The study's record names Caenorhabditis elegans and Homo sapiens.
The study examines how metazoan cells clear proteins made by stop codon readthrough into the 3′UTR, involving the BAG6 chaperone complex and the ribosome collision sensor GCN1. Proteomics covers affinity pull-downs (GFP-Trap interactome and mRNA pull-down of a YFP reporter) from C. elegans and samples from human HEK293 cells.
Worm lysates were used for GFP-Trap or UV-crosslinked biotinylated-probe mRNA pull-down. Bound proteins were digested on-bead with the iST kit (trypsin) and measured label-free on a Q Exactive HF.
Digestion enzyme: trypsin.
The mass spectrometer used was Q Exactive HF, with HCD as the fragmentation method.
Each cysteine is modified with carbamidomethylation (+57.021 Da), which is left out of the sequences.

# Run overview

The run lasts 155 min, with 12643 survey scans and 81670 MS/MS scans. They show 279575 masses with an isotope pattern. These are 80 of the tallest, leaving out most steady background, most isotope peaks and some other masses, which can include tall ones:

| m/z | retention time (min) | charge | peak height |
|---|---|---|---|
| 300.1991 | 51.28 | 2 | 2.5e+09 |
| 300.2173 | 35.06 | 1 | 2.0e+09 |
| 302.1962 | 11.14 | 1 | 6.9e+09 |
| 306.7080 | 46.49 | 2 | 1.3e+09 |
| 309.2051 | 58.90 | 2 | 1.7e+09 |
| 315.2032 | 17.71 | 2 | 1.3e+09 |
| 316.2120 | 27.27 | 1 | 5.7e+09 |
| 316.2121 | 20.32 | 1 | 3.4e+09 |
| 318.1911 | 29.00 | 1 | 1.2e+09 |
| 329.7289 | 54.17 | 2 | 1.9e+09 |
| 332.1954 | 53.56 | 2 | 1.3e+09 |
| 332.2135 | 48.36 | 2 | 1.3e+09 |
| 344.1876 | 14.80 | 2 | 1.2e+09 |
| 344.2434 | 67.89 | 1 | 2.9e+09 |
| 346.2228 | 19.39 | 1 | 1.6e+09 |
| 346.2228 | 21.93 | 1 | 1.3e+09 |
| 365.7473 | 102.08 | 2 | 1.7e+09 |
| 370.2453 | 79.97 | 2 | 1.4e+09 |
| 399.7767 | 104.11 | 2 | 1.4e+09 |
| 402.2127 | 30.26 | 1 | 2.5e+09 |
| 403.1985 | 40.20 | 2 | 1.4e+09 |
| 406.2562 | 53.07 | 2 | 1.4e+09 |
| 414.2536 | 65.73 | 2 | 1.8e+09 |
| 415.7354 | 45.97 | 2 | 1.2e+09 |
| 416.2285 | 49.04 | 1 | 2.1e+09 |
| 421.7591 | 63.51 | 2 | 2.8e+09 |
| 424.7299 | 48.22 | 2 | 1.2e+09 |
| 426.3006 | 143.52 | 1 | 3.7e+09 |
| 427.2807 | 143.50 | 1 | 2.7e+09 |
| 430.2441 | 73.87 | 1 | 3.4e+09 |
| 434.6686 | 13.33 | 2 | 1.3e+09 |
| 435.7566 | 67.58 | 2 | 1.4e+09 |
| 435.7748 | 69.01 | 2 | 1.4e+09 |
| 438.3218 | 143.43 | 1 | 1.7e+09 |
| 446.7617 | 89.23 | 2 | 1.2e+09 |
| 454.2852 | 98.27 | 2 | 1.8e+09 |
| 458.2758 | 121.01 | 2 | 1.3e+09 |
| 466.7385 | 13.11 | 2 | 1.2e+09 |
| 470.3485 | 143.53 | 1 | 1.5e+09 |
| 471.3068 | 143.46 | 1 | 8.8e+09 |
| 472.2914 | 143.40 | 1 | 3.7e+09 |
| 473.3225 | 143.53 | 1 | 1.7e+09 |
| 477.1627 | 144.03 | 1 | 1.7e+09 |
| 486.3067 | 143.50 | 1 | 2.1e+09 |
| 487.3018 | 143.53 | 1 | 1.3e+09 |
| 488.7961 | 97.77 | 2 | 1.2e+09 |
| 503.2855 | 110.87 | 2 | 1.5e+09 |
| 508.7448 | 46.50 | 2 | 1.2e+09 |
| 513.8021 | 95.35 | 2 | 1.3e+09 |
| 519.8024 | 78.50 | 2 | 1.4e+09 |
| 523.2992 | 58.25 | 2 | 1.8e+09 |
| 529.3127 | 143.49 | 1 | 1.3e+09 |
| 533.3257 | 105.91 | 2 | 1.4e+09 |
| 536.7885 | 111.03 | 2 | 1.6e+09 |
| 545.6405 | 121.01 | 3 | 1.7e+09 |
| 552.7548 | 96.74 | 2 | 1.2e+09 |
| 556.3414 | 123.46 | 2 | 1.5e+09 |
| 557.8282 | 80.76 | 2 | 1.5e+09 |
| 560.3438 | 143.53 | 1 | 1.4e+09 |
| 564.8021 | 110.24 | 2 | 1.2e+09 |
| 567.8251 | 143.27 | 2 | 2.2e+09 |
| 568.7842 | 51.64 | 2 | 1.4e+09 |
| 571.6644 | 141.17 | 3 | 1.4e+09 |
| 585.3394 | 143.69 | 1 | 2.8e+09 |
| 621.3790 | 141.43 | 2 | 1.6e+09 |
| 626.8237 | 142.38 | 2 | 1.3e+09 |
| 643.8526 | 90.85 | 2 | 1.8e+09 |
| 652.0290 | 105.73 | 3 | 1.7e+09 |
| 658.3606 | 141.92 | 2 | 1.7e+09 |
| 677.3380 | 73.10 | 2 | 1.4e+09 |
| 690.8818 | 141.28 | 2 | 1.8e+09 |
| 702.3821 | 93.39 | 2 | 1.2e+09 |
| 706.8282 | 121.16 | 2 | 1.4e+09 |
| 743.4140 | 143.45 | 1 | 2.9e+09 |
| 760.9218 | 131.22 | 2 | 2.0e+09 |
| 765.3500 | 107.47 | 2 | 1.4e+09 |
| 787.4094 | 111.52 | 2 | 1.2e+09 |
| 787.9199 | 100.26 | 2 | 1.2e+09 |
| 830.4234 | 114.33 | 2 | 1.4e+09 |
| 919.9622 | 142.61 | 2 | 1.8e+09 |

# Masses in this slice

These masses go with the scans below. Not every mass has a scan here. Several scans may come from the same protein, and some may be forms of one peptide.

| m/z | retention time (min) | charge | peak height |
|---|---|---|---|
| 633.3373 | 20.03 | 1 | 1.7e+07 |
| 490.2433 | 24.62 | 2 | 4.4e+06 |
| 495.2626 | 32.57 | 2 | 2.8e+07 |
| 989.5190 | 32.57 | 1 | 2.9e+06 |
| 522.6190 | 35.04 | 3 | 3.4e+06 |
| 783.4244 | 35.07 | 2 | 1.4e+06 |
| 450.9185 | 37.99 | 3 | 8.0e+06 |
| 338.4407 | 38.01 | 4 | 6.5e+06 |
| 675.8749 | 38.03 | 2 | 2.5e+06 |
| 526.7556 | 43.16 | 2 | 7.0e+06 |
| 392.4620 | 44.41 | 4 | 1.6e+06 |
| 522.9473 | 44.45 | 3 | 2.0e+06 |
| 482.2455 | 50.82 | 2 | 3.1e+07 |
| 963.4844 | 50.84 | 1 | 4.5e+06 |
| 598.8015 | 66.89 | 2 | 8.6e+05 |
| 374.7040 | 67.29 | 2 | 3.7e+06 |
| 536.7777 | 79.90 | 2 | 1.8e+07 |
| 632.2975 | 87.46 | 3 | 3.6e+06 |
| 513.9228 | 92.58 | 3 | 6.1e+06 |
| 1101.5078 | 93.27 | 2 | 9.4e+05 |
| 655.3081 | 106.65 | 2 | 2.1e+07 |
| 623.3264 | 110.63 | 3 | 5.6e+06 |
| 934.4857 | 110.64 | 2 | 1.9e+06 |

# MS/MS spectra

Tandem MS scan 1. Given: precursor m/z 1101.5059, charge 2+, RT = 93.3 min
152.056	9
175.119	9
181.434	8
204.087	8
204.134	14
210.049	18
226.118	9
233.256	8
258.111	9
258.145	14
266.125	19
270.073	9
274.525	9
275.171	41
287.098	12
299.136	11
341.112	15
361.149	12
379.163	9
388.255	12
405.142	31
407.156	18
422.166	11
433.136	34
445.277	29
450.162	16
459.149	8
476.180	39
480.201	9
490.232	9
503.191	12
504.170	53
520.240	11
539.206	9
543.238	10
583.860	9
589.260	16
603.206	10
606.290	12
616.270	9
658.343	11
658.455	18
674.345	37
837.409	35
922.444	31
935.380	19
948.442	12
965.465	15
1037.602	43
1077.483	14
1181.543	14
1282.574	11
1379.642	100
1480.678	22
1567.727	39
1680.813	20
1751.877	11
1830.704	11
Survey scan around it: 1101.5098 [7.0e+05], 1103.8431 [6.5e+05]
First choice: NN[Deamidated]GYAISTPTSEQYGGDGIAGK at M+1 [0.90]
Peaks accounted for:
ion	m/z
y(2)	204.134
y(3)	275.171
y(4)	388.255
y(5)	445.277
y(8)	674.345
y(9)	837.409
y(10)	965.465
y(12)	1181.543
y(13)	1282.574
y(14)	1379.642
y(15)	1480.678
y(16)	1567.727
y(17)	1680.813
b(3)	287.098
b(4)	450.162
y(3)-NH3	258.145
y(10)-NH3	948.442
y(11)-NH3	1077.483
b(3)-NH3	270.073
b(4)-NH3	433.136
b(5)-H2O	503.191
b(5)-NH3	504.170
b(6)-H2O	616.270
a(4)	422.166
int N[Deamidated]GYA	407.156
int PTSEQ	543.238

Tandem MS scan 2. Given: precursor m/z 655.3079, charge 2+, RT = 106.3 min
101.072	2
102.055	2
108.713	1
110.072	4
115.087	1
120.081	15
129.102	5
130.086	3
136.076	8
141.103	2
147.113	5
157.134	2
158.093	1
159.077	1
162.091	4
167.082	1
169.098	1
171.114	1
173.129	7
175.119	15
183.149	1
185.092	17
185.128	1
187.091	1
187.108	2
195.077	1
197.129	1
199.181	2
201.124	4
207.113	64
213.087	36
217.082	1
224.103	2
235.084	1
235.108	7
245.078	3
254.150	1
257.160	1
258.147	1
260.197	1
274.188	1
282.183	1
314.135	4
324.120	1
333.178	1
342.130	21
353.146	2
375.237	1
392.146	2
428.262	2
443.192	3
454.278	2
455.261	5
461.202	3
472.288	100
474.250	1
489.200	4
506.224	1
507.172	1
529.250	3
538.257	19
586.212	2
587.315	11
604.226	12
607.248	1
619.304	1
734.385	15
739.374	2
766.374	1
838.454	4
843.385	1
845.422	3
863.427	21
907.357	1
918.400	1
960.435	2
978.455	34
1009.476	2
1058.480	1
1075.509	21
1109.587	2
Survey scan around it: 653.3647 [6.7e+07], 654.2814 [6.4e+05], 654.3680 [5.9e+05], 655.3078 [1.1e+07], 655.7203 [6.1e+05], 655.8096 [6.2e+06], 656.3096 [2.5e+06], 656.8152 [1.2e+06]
First choice: SFPDEFDPTVR [0.99]
Peaks accounted for:
ion	m/z
y(1)	175.119
y(2)	274.188
y(3)	375.237
y(4)	472.288
y(5)	587.315
y(6)	734.385
y(7)	863.427
y(8)	978.455
y(9)	1075.509
y(9)++	538.257
b(2)	235.108
y(1)-NH3	158.093
y(2)-NH3	257.160
y(4)-H2O	454.278
y(4)-NH3	455.261
y(7)-H2O	845.422
y(8)-H2O	960.435
y(9)-NH3	1058.480
y(9)-H2O++	529.250
a(2)	207.113
int TV-CO	173.129
int PD-CO	185.092
int TV	201.124
int PD	213.087
int DE-CO	217.082
int DE	245.078
int DPT	314.135
int PDE-H2O	324.120
int PDE	342.130
int DEF	392.146
int FDPT	461.202
int FPDE	489.200
int DEFD	507.172
int PDEFD	604.226
Imm-E	102.055
Imm-F	120.081

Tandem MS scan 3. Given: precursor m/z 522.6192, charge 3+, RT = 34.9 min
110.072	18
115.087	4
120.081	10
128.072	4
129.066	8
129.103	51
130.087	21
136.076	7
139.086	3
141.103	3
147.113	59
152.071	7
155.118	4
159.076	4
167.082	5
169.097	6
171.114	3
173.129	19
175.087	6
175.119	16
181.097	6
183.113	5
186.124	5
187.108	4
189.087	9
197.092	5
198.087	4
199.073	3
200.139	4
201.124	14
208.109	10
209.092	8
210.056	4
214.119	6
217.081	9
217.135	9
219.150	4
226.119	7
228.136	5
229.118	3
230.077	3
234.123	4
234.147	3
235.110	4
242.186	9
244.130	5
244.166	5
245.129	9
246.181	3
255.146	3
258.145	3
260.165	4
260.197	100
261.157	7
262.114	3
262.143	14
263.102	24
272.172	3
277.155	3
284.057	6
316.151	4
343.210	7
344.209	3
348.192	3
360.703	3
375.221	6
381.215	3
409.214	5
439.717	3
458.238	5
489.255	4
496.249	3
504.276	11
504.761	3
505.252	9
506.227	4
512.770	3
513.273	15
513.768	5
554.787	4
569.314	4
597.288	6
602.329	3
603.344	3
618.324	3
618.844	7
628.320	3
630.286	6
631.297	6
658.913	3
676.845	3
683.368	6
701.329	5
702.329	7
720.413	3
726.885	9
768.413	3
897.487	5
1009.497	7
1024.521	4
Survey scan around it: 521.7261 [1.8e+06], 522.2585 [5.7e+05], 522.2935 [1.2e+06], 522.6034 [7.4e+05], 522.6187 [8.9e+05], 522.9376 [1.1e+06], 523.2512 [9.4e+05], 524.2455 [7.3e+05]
First choice: LSEVINNRHENIK [0.99]
Peaks accounted for:
ion	m/z
y(1)	147.113
y(2)	260.197
y(8)	1024.521
y(8)++	512.770
y(9)++	569.314
y(10)++	618.844
y(11)++	683.368
y(12)++	726.885
b(2)	201.124
y(1)-H2O	129.103
y(1)-NH3	130.087
y(2)-H2O	242.186
b(2)-H2O	183.113
a(2)	173.129
int SEV	316.151
Imm-H	110.072

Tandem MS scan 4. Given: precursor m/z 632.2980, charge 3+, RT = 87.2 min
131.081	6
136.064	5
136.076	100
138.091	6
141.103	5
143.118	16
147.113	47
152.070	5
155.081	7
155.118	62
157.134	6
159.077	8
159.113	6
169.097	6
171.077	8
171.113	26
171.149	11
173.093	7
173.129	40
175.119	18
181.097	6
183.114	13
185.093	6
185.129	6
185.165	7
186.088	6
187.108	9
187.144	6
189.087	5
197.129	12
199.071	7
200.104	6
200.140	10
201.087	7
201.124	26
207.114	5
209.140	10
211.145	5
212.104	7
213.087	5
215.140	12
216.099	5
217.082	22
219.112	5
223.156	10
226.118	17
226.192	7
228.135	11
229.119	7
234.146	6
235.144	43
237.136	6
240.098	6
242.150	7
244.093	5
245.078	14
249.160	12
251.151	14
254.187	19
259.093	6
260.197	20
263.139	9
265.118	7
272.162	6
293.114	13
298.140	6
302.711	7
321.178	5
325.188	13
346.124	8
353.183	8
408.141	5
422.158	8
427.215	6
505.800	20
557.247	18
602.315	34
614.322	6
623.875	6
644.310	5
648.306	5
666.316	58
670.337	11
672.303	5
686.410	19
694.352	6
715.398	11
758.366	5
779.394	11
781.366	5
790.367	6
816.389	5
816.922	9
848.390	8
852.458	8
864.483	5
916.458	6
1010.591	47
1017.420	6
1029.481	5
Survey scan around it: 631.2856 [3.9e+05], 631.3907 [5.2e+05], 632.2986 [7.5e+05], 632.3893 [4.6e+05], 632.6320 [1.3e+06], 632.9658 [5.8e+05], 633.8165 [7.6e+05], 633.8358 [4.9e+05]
First choice: VTDEYEELHIPTM[Oxidation]SSK [0.99]
Peaks accounted for:
ion	m/z
y(1)	147.113
y(2)	234.146
y(3)	321.178
y(6)	666.316
y(7)	779.394
y(8)	916.458
y(11)++	644.310
y(13)++	790.367
b(2)	201.124
y(6)-CH4SO	602.315
y(6)-H2O	648.306
y(7)-CH4SO	715.398
y(8)-CH4SO	852.458
y(13)-CH4SO++	758.366
y(13)-H2O++	781.366
b(2)-H2O	183.114
b(3)-H2O	298.140
a(2)	173.129
int TDE	346.124
int DEY	408.141
int EYE	422.158
Imm-Y	136.076

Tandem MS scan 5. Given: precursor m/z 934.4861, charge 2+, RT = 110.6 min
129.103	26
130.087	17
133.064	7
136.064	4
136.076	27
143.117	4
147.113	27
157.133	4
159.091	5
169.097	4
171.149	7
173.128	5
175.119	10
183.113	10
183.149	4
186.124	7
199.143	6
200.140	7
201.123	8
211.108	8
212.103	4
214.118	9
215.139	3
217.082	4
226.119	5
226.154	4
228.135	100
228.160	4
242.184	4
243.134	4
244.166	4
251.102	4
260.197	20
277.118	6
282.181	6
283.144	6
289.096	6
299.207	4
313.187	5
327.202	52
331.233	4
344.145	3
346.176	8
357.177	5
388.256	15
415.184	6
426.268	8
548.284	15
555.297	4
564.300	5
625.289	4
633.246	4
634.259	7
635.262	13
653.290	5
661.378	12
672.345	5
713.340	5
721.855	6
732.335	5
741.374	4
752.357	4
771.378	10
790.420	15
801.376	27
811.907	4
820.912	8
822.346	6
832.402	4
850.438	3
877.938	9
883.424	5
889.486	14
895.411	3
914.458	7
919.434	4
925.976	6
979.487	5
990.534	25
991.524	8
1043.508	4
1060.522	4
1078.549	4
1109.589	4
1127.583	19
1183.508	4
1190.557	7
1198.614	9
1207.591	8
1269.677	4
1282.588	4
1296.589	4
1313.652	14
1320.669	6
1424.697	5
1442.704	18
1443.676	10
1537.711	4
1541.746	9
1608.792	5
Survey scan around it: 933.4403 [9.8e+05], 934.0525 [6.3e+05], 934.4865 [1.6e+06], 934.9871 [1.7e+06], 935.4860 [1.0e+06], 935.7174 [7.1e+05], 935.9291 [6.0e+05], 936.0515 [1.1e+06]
First choice: INVVEDAHTVELCGALK [0.99]
Peaks accounted for:
ion	m/z
y(1)	147.113
y(2)	260.197
y(3)	331.233
y(4)	388.256
y(5)	548.284
y(6)	661.378
y(7)	790.420
y(8)	889.486
y(9)	990.534
y(10)	1127.583
y(10)++	564.300
y(11)	1198.614
y(12)	1313.652
y(13)	1442.704
y(13)++	721.855
y(14)	1541.746
y(14)++	771.378
y(15)++	820.912
y(16)++	877.938
b(2)	228.135
b(3)	327.202
b(4)	426.268
b(7)	741.374
b(9)	979.487
b(10)	1078.549
b(11)	1207.591
b(12)	1320.669
b(14)	1537.711
b(15)	1608.792
y(1)-H2O	129.103
y(1)-NH3	130.087
y(2)-H2O	242.184
y(10)-H2O	1109.589
y(10)-H2O++	555.297
y(13)-H2O	1424.697
y(13)-NH3++	713.340
y(15)-H2O++	811.907
b(2)-NH3	211.108
b(10)-H2O	1060.522
b(11)-NH3	1190.557
b(13)-NH3++	732.335
a(2)	200.140
a(3)	299.207
precursor-NH3++	925.976
int VV-CO	171.149
int TV-CO	173.128
int TV-H2O	183.113
int NV-CO	186.124
int VV	199.143
int TV	201.123
int NV	214.118
int EL-CO	215.139
int EL	243.134
int CGA	289.096
int NVV	313.187
int VED	344.145
int VEDA	415.184

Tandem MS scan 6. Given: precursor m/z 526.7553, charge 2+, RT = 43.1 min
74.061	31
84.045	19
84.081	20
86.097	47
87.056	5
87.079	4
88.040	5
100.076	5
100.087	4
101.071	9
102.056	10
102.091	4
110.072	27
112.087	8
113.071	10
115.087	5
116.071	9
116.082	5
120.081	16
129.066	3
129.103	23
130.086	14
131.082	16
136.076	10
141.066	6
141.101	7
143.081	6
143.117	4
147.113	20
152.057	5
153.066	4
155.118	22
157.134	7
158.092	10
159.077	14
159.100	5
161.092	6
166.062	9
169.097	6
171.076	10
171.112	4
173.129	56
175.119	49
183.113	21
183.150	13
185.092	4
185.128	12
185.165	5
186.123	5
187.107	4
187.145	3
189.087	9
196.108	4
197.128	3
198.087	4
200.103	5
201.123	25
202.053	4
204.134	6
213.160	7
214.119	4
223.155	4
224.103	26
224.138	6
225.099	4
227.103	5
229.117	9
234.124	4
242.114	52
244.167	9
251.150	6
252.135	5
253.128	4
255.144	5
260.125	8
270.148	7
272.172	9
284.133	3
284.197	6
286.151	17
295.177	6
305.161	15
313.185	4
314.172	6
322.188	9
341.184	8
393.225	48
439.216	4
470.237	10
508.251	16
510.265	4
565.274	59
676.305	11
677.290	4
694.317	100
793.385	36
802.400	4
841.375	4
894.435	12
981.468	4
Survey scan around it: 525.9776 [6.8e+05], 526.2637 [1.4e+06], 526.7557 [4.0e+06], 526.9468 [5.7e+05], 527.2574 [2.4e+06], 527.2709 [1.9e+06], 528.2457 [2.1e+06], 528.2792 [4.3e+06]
First choice: ASTVEGDAFR [0.99]
Peaks accounted for:
ion	m/z
y(1)	175.119
y(2)	322.188
y(3)	393.225
y(4)	508.251
y(5)	565.274
y(6)	694.317
y(7)	793.385
y(8)	894.435
y(9)	981.468
b(2)	159.077
b(3)	260.125
y(1)-NH3	158.092
y(2)-NH3	305.161
y(6)-H2O	676.305
y(6)-NH3	677.290
b(2)-H2O	141.066
b(3)-H2O	242.114
b(4)-H2O	341.184
a(2)	131.082
Imm-T	74.061
Imm-E-H2O	84.045
Imm-D	88.040
Imm-E	102.056
Imm-R-NH3	112.087
Imm-F	120.081

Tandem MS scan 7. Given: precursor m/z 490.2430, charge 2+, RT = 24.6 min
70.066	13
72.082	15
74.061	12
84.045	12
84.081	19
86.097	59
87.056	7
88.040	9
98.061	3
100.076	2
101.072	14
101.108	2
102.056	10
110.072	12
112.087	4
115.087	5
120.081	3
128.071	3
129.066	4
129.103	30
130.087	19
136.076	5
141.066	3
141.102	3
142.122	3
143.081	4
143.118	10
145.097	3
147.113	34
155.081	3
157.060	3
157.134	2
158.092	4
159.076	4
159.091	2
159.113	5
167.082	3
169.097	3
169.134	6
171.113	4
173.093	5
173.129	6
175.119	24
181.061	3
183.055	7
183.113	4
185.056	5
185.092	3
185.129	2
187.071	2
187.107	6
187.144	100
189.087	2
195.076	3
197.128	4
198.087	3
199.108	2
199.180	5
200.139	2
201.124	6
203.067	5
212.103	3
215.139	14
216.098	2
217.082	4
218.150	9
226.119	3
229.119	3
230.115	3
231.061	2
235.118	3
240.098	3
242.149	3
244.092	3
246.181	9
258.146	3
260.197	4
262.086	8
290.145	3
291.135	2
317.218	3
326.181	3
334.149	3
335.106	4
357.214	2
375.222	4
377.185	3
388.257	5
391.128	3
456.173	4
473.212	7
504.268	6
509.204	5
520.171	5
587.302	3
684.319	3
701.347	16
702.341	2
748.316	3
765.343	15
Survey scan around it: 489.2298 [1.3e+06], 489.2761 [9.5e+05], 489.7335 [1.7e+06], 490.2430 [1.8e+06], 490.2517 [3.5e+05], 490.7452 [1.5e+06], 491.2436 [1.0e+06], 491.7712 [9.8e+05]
First choice: TLNM[Oxidation]EEVK [0.99]
Peaks accounted for:
ion	m/z
y(1)	147.113
y(2)	246.181
y(3)	375.222
y(4)	504.268
y(6)	765.343
b(2)	215.139
y(1)-H2O	129.103
y(1)-NH3	130.087
y(3)-H2O	357.214
y(5)-CH4SO	587.302
y(6)-CH4SO	701.347
y(6)-NH3	748.316
b(2)-H2O	197.128
a(1)	74.061
a(2)	187.144
int NM[Oxidation]E	391.128
int NM[Oxidation]EE	520.171
Imm-V	72.082
Imm-E-H2O	84.045
Imm-K-NH3	84.081
Imm-L/I	86.097
Imm-N	87.056
Imm-K	101.108
Imm-E	102.056

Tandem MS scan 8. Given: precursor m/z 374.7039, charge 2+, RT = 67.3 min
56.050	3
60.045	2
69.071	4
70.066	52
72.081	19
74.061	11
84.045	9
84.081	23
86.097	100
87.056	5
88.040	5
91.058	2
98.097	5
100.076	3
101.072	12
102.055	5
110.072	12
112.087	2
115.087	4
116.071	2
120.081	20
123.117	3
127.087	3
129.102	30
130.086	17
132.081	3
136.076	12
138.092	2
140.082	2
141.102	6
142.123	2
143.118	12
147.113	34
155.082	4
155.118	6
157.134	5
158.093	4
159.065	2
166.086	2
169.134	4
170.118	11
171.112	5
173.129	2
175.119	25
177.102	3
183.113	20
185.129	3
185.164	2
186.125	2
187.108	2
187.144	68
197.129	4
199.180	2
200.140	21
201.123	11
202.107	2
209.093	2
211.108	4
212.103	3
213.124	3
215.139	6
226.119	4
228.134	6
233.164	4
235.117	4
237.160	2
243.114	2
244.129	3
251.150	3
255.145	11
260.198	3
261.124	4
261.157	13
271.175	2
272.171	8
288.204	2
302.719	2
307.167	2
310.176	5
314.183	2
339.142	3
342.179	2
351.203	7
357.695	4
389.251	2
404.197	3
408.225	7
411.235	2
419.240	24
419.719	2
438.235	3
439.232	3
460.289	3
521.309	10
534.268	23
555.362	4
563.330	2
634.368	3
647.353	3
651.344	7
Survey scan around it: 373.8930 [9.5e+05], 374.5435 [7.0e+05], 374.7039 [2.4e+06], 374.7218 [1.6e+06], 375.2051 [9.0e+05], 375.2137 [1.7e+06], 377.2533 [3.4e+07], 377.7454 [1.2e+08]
First choice: PGGVGAYK [0.70]
Peaks accounted for:
ion	m/z
y(1)	147.113
y(2)	310.176
y(4)	438.235
y(7)	651.344
b(2)	155.082
b(3)	212.103
b(6)	439.232
y(1)-H2O	129.102
y(1)-NH3	130.086
y(4)-NH3++	211.108
a(2)	127.087
a(6)	411.235
Imm-P	70.066
Imm-V	72.081
Imm-K-NH3	84.081
Imm-Y	136.076

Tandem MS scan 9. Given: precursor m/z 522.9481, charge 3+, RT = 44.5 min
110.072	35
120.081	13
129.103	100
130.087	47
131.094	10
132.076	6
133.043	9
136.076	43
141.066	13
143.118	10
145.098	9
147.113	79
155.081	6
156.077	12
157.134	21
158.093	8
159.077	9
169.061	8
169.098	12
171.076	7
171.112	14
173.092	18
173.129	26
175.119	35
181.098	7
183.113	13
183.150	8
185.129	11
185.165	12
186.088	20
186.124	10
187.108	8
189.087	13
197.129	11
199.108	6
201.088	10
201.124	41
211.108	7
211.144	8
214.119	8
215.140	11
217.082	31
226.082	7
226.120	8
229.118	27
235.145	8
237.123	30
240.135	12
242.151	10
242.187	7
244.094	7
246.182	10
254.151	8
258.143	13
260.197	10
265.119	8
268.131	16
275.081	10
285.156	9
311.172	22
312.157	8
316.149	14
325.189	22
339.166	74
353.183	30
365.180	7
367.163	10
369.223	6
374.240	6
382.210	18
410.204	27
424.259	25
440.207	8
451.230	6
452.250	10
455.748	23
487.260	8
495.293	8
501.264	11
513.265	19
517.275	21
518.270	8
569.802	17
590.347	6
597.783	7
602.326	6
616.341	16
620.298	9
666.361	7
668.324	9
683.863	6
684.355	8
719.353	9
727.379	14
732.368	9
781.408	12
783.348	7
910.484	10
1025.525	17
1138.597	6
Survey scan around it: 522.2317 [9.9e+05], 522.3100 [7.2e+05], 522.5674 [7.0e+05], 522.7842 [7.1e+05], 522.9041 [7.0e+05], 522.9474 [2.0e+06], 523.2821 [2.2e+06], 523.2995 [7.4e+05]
Compared with scan 3, the neutral mass is about 0.99 Da heavier. Recurring here: scan 3's b(2), y(1) and y(2). Shifted by that mass, divided by the ion's charge: that scan's y(8) to 1025.525, y(8)++ to 513.265, y(9)++ to 569.802, y(11)++ to 683.863, y(12)++ to 727.379.
First choice: LSEVIN[Deamidated]NRHENIK [0.98]
Peaks accounted for:
ion	m/z
y(1)	147.113
y(2)	260.197
y(3)	374.240
y(7)	910.484
y(7)++	455.748
y(8)	1025.525
y(8)++	513.265
y(9)	1138.597
y(9)++	569.802
y(11)++	683.863
y(12)++	727.379
b(2)	201.124
y(1)-H2O	129.103
y(1)-NH3	130.087
y(2)-H2O	242.187
b(2)-H2O	183.113
b(3)-H2O	312.157
a(2)	173.129
precursor-NH3+++	517.275
int SEV	316.149
Imm-H	110.072

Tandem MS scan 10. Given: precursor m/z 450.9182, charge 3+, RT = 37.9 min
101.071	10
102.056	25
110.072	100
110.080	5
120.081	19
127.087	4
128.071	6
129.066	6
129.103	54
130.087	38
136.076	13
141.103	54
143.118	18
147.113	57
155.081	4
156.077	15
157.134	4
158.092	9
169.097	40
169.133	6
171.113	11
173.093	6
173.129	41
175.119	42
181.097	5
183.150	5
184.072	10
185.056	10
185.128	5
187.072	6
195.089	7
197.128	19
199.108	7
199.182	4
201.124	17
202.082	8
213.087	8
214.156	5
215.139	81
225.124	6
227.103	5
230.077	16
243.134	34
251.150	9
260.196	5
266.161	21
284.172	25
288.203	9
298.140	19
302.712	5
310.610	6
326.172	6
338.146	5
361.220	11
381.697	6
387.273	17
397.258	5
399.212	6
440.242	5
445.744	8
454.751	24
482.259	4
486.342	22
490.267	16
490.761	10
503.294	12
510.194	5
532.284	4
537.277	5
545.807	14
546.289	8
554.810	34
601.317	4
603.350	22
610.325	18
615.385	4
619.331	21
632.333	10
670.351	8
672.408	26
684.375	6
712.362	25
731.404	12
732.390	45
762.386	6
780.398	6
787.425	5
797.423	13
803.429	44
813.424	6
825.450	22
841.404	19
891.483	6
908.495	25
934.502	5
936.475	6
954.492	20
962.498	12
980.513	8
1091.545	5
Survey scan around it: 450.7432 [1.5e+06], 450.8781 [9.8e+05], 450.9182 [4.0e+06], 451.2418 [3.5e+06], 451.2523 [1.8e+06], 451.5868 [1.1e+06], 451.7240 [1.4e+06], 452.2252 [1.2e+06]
First choice: LETVPREEIHK [0.99]
Peaks accounted for:
ion	m/z
y(1)	147.113
y(2)	284.172
y(3)	397.258
y(7)	908.495
y(7)++	454.751
y(9)++	554.810
y(10)++	619.331
b(2)	243.134
b(7)	825.450
b(8)	954.492
y(1)-H2O	129.103
y(1)-NH3	130.087
y(2)-H2O	266.161
y(7)-H2O++	445.744
y(9)-H2O++	545.807
y(10)-H2O++	610.325
b(2)-H2O	225.124
b(3)-H2O	326.172
b(8)-H2O	936.475
a(2)	215.139
int PREEIH	762.386
Imm-E	102.056
Imm-H	110.072
Looks chimeric with: NDGEVVIR (2+, m/z 451.24): y(1) 175.119, b(2) 230.077, y(2) 288.203, y(3) 387.273, y(4) 486.342, y(5) 615.385, y(6) 672.408

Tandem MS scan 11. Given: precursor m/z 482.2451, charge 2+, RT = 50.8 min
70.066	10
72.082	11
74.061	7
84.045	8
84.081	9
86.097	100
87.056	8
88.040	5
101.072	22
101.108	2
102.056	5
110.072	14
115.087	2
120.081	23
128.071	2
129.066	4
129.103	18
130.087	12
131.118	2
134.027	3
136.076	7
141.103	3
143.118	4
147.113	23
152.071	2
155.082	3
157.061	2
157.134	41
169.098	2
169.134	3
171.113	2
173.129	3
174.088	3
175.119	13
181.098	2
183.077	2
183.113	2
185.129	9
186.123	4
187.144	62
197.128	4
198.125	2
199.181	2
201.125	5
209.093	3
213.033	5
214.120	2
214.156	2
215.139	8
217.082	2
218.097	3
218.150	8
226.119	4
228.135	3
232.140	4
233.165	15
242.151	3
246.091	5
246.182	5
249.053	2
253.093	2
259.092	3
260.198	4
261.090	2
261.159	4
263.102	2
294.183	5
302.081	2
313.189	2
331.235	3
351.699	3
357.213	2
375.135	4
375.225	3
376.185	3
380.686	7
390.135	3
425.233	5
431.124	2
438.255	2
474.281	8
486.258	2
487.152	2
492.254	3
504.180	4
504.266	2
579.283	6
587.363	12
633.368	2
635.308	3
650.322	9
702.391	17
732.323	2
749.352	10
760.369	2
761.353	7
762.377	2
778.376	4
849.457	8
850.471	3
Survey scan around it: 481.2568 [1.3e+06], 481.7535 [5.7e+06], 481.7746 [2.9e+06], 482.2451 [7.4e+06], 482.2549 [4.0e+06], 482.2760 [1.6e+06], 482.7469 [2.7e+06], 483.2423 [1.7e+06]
Compared with scan 7, the neutral mass is about 16.00 Da lighter. Recurring here: scan 7's b(2), y(1), y(2), y(3) and y(4). Shifted by that mass: scan 7's y(6) to 749.352.
First choice: TLNMEEVK [0.99]
Peaks accounted for:
ion	m/z
y(1)	147.113
y(2)	246.182
y(3)	375.225
y(4)	504.266
y(5)	635.308
y(6)	749.352
b(2)	215.139
y(1)-H2O	129.103
y(1)-NH3	130.087
y(3)-H2O	357.213
y(4)-H2O	486.258
y(6)-NH3	732.323
b(2)-H2O	197.128
a(1)	74.061
a(2)	187.144
int NME	375.135
int MEE	390.135
int NMEE	504.180
Imm-V	72.082
Imm-E-H2O	84.045
Imm-K-NH3	84.081
Imm-L/I	86.097
Imm-N	87.056
Imm-K	101.108
Imm-E	102.056

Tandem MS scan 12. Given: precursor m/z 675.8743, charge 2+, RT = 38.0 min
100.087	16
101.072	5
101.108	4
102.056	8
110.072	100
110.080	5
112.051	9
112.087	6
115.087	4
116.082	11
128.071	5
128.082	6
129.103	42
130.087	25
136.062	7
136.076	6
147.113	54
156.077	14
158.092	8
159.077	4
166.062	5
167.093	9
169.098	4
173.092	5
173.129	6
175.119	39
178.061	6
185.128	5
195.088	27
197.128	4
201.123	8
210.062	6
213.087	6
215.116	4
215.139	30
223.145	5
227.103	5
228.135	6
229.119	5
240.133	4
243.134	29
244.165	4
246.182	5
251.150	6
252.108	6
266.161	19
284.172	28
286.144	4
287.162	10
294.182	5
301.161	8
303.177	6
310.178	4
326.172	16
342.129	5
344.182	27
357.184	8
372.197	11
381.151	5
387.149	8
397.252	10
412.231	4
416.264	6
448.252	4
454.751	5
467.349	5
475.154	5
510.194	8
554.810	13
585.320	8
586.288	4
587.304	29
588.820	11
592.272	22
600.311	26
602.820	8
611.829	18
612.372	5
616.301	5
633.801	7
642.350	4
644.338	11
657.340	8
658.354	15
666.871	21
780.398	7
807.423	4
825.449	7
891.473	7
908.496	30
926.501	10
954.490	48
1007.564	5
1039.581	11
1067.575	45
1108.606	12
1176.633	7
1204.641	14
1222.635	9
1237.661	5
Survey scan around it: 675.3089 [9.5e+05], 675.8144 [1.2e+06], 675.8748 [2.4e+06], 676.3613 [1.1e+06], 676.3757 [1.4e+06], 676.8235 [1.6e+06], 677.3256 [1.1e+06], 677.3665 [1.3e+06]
Same neutral mass as scan 10, at another charge and at about the same time. Shared peaks include scan 10's b(7), b(8), y(1), y(2), y(3), y(7), y(7)++ and y(9)++.
First choice: LETVPREEIHK [0.99]
Peaks accounted for:
ion	m/z
y(1)	147.113
y(2)	284.172
y(3)	397.252
y(7)	908.496
y(7)++	454.751
y(8)	1007.564
y(9)	1108.606
y(9)++	554.810
y(10)	1237.661
b(2)	243.134
b(3)	344.182
b(7)	825.449
b(8)	954.490
b(9)	1067.575
b(10)	1204.641
b(10)++	602.820
y(1)-H2O	129.103
y(1)-NH3	130.087
y(2)-H2O	266.161
y(7)-NH3	891.473
b(3)-H2O	326.172
a(2)	215.139
a(8)	926.501
a(9)	1039.581
a(10)	1176.633
precursor-H2O++	666.871
int TV-CO	173.129
int VP	197.128
int TV	201.123
int IH	251.150
Imm-K	101.108
Imm-E	102.056
Imm-H	110.072
Imm-R-NH3	112.087

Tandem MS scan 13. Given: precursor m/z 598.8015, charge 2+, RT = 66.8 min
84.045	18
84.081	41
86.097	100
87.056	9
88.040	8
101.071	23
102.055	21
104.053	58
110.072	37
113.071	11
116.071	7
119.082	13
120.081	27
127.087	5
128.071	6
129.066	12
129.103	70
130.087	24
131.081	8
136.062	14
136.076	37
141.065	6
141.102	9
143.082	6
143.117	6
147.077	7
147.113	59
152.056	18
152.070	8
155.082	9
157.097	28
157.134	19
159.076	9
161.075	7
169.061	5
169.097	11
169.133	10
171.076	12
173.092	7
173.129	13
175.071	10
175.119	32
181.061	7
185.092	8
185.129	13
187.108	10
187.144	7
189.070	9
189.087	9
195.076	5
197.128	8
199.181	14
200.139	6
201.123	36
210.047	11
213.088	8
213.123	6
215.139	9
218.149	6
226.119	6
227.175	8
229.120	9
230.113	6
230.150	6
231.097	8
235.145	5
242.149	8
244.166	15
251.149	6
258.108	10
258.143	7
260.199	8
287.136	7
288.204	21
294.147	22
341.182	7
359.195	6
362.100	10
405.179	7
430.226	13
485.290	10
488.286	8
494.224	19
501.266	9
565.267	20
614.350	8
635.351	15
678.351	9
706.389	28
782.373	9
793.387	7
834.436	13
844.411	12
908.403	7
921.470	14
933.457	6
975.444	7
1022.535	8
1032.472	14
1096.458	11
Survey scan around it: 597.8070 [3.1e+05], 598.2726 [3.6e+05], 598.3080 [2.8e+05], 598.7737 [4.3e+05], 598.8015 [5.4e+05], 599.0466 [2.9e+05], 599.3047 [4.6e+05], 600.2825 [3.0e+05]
First choice: SSTSQAFAEIR [0.99]
Peaks accounted for:
ion	m/z
y(1)	175.119
y(2)	288.204
y(4)	488.286
y(5)	635.351
y(6)	706.389
y(7)	834.436
y(8)	921.470
y(9)	1022.535
b(2)	175.071
b(3)-H2O	258.108
a(2)	147.077
int SQA	287.136
Imm-E-H2O	84.045
Imm-L/I	86.097
Imm-Q	101.071
Imm-E	102.055
Imm-F	120.081

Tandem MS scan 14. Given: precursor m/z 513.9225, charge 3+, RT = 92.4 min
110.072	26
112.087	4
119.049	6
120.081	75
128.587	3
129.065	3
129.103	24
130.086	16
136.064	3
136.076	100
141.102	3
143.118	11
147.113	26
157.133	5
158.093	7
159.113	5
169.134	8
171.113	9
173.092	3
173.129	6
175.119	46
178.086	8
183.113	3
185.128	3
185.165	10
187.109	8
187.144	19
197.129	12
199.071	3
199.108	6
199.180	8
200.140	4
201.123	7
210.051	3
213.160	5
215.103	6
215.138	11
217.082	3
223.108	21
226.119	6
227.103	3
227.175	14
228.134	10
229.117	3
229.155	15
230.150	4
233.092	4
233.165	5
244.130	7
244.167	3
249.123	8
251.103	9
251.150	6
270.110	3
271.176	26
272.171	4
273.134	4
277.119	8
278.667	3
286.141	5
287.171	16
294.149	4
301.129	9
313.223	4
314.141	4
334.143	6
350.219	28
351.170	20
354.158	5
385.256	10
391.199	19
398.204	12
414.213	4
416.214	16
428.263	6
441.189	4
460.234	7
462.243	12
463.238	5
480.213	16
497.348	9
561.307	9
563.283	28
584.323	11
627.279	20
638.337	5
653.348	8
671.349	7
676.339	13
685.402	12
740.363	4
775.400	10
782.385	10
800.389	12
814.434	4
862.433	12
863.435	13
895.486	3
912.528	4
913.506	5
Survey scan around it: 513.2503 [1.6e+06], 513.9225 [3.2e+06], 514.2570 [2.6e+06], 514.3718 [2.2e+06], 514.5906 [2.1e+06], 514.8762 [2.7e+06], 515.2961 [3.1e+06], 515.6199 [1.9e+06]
First choice: VLHYASELFEGM[Oxidation]K [0.99]
Peaks accounted for:
ion	m/z
y(1)	147.113
y(2)	294.149
y(3)	351.170
y(4)	480.213
y(5)	627.279
y(5)++	314.141
y(6)	740.363
b(2)	213.160
b(3)	350.219
b(5)	584.323
b(6)	671.349
b(7)	800.389
y(1)-H2O	129.103
y(1)-NH3	130.086
y(2)-CH4SO	230.150
y(2)-NH3	277.119
y(3)-CH4SO	287.171
y(3)-NH3	334.143
y(4)-CH4SO	416.214
y(5)-CH4SO	563.283
b(6)-H2O	653.348
b(7)-H2O	782.385
a(2)	185.165
int LHY	414.213
Imm-H	110.072
Imm-F	120.081
Imm-Y	136.076

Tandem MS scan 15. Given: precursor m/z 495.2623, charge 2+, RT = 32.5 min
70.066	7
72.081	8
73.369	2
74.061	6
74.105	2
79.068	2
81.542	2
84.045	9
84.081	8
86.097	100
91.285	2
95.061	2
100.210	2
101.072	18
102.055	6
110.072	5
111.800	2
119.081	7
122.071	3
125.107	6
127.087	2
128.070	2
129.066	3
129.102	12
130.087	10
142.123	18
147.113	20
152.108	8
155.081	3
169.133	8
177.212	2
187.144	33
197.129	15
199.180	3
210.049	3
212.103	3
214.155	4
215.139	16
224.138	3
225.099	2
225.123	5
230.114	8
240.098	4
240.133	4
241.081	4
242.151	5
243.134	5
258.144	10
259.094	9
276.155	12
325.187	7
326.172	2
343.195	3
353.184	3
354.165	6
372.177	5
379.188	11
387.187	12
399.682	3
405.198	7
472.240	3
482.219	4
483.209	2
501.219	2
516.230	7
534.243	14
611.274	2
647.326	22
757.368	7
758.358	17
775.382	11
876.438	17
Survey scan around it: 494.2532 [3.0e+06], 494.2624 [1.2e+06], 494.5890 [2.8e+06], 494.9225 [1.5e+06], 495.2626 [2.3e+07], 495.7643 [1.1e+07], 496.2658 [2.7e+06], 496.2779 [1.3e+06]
First choice: LTQLEEEK [0.99]
Peaks accounted for:
ion	m/z
y(1)	147.113
y(2)	276.155
y(3)	405.198
y(4)	534.243
y(5)	647.326
y(6)	775.382
y(7)	876.438
b(2)	215.139
b(3)	343.195
y(1)-H2O	129.102
y(1)-NH3	130.087
y(2)-H2O	258.144
y(3)-H2O	387.187
y(4)-H2O	516.230
y(6)-H2O	757.368
y(6)-NH3	758.358
y(6)-H2O++	379.188
b(2)-H2O	197.129
b(3)-H2O	325.187
b(3)-NH3	326.172
a(2)	187.144
int TQ-H2O	212.103
int QL-CO	214.155
int LE-H2O	225.123
int TQ	230.114
int EE-H2O	241.081
int QL	242.151
int LE	243.134
int EE	259.094
int LEE-H2O	354.165
int LEE	372.177
int TQLE	472.240
int LEEE	501.219
Imm-T	74.061
Imm-E-H2O	84.045
Imm-K-NH3	84.081
Imm-L/I	86.097
Imm-Q	101.072
Imm-E	102.055

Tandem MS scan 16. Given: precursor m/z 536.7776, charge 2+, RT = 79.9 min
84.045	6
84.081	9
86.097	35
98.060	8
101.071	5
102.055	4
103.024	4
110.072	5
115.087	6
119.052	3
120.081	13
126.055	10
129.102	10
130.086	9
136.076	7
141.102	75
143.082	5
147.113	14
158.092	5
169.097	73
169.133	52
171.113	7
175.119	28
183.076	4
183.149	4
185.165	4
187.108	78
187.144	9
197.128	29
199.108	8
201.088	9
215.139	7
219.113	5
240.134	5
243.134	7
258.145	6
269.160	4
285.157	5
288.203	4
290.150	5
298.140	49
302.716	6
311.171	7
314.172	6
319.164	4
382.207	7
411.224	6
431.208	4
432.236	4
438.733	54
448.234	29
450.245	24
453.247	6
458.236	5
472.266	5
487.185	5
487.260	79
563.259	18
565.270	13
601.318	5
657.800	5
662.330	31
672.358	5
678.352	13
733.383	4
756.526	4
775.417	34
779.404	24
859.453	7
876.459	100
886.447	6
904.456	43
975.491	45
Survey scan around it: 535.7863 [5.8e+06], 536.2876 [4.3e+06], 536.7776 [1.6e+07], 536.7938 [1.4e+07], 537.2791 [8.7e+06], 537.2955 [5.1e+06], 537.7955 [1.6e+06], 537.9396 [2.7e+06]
First choice: PAELVDCLR [0.99]
Peaks accounted for:
ion	m/z
y(1)	175.119
y(2)	288.203
y(3)	448.234
y(4)	563.259
y(5)	662.330
y(6)	775.417
y(7)	904.456
y(8)	975.491
b(2)	169.097
b(3)	298.140
b(4)	411.224
y(1)-NH3	158.092
y(3)-NH3	431.208
y(7)-H2O	886.447
a(2)	141.102
int AEL	314.172
Imm-E-H2O	84.045
Imm-L/I	86.097
Imm-E	102.055

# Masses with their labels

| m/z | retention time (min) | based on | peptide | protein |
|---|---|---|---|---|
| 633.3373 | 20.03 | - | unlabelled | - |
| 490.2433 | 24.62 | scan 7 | TLNM[Oxidation]EEVK | bcat-1 |
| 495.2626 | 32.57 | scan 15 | LTQLEEEK | unc-27 |
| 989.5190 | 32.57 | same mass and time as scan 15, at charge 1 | LTQLEEEK | unc-27 |
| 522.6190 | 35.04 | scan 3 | LSEVINNRHENIK | gpdh-2 |
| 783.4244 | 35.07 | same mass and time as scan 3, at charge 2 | LSEVINNRHENIK | gpdh-2 |
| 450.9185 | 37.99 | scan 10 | LETVPREEIHK | bcat-1 |
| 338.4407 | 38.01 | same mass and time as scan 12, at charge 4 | LETVPREEIHK | bcat-1 |
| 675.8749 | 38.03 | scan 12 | LETVPREEIHK | bcat-1 |
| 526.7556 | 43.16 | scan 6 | ASTVEGDAFR | bckd-1A |
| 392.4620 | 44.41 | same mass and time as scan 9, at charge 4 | LSEVIN[Deamidated]NRHENIK | gpdh-2 |
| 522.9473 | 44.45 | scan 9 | LSEVIN[Deamidated]NRHENIK | gpdh-2 |
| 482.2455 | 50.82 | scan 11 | TLNMEEVK | bcat-1 |
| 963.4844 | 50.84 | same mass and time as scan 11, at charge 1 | TLNMEEVK | bcat-1 |
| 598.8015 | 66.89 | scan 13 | SSTSQAFAEIR | Prominin-like protein (Q21571) |
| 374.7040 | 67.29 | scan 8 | PGGVGAYK (uncertain) | bcat-1, if the peptide is right |
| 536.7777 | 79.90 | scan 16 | PAELVDCLR | gpdh-2 |
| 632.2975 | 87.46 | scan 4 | VTDEYEELHIPTM[Oxidation]SSK | bcat-1 |
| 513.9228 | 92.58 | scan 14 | VLHYASELFEGM[Oxidation]K | bcat-1 |
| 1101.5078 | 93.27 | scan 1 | NN[Deamidated]GYAISTPTSEQYGGDGIAGK at M+1 | bckd-1A |
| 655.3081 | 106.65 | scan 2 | SFPDEFDPTVR | gpdh-2 |
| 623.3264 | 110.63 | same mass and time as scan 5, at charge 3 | INVVEDAHTVELCGALK | gpdh-2 |
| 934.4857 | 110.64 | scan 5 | INVVEDAHTVELCGALK | gpdh-2 |

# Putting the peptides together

- Scans 1 and 6: 2 peptides of 2-oxoisovalerate dehydrogenase subunit alpha, mitochondrial (bckd-1A, O45924). These scans cover residues 19-28 and 250-271 of its 431 residues.
- Scans 2, 3, 5, 9 and 16: 4 peptides of Probable glycerol-3-phosphate dehydrogenase 2 (gpdh-2, P34517). These scans cover residues 60-70, 83-95, 232-248 and 378-386 of its 392 residues.
- Scans 4, 7, 10, 11, 12 and 14: 4 peptides of Branched-chain-amino-acid aminotransferase, cytosolic (bcat-1, P54688). These scans cover residues 27-37, 110-122, 333-340 and 372-387 of its 415 residues. Scan 8 may belong here too.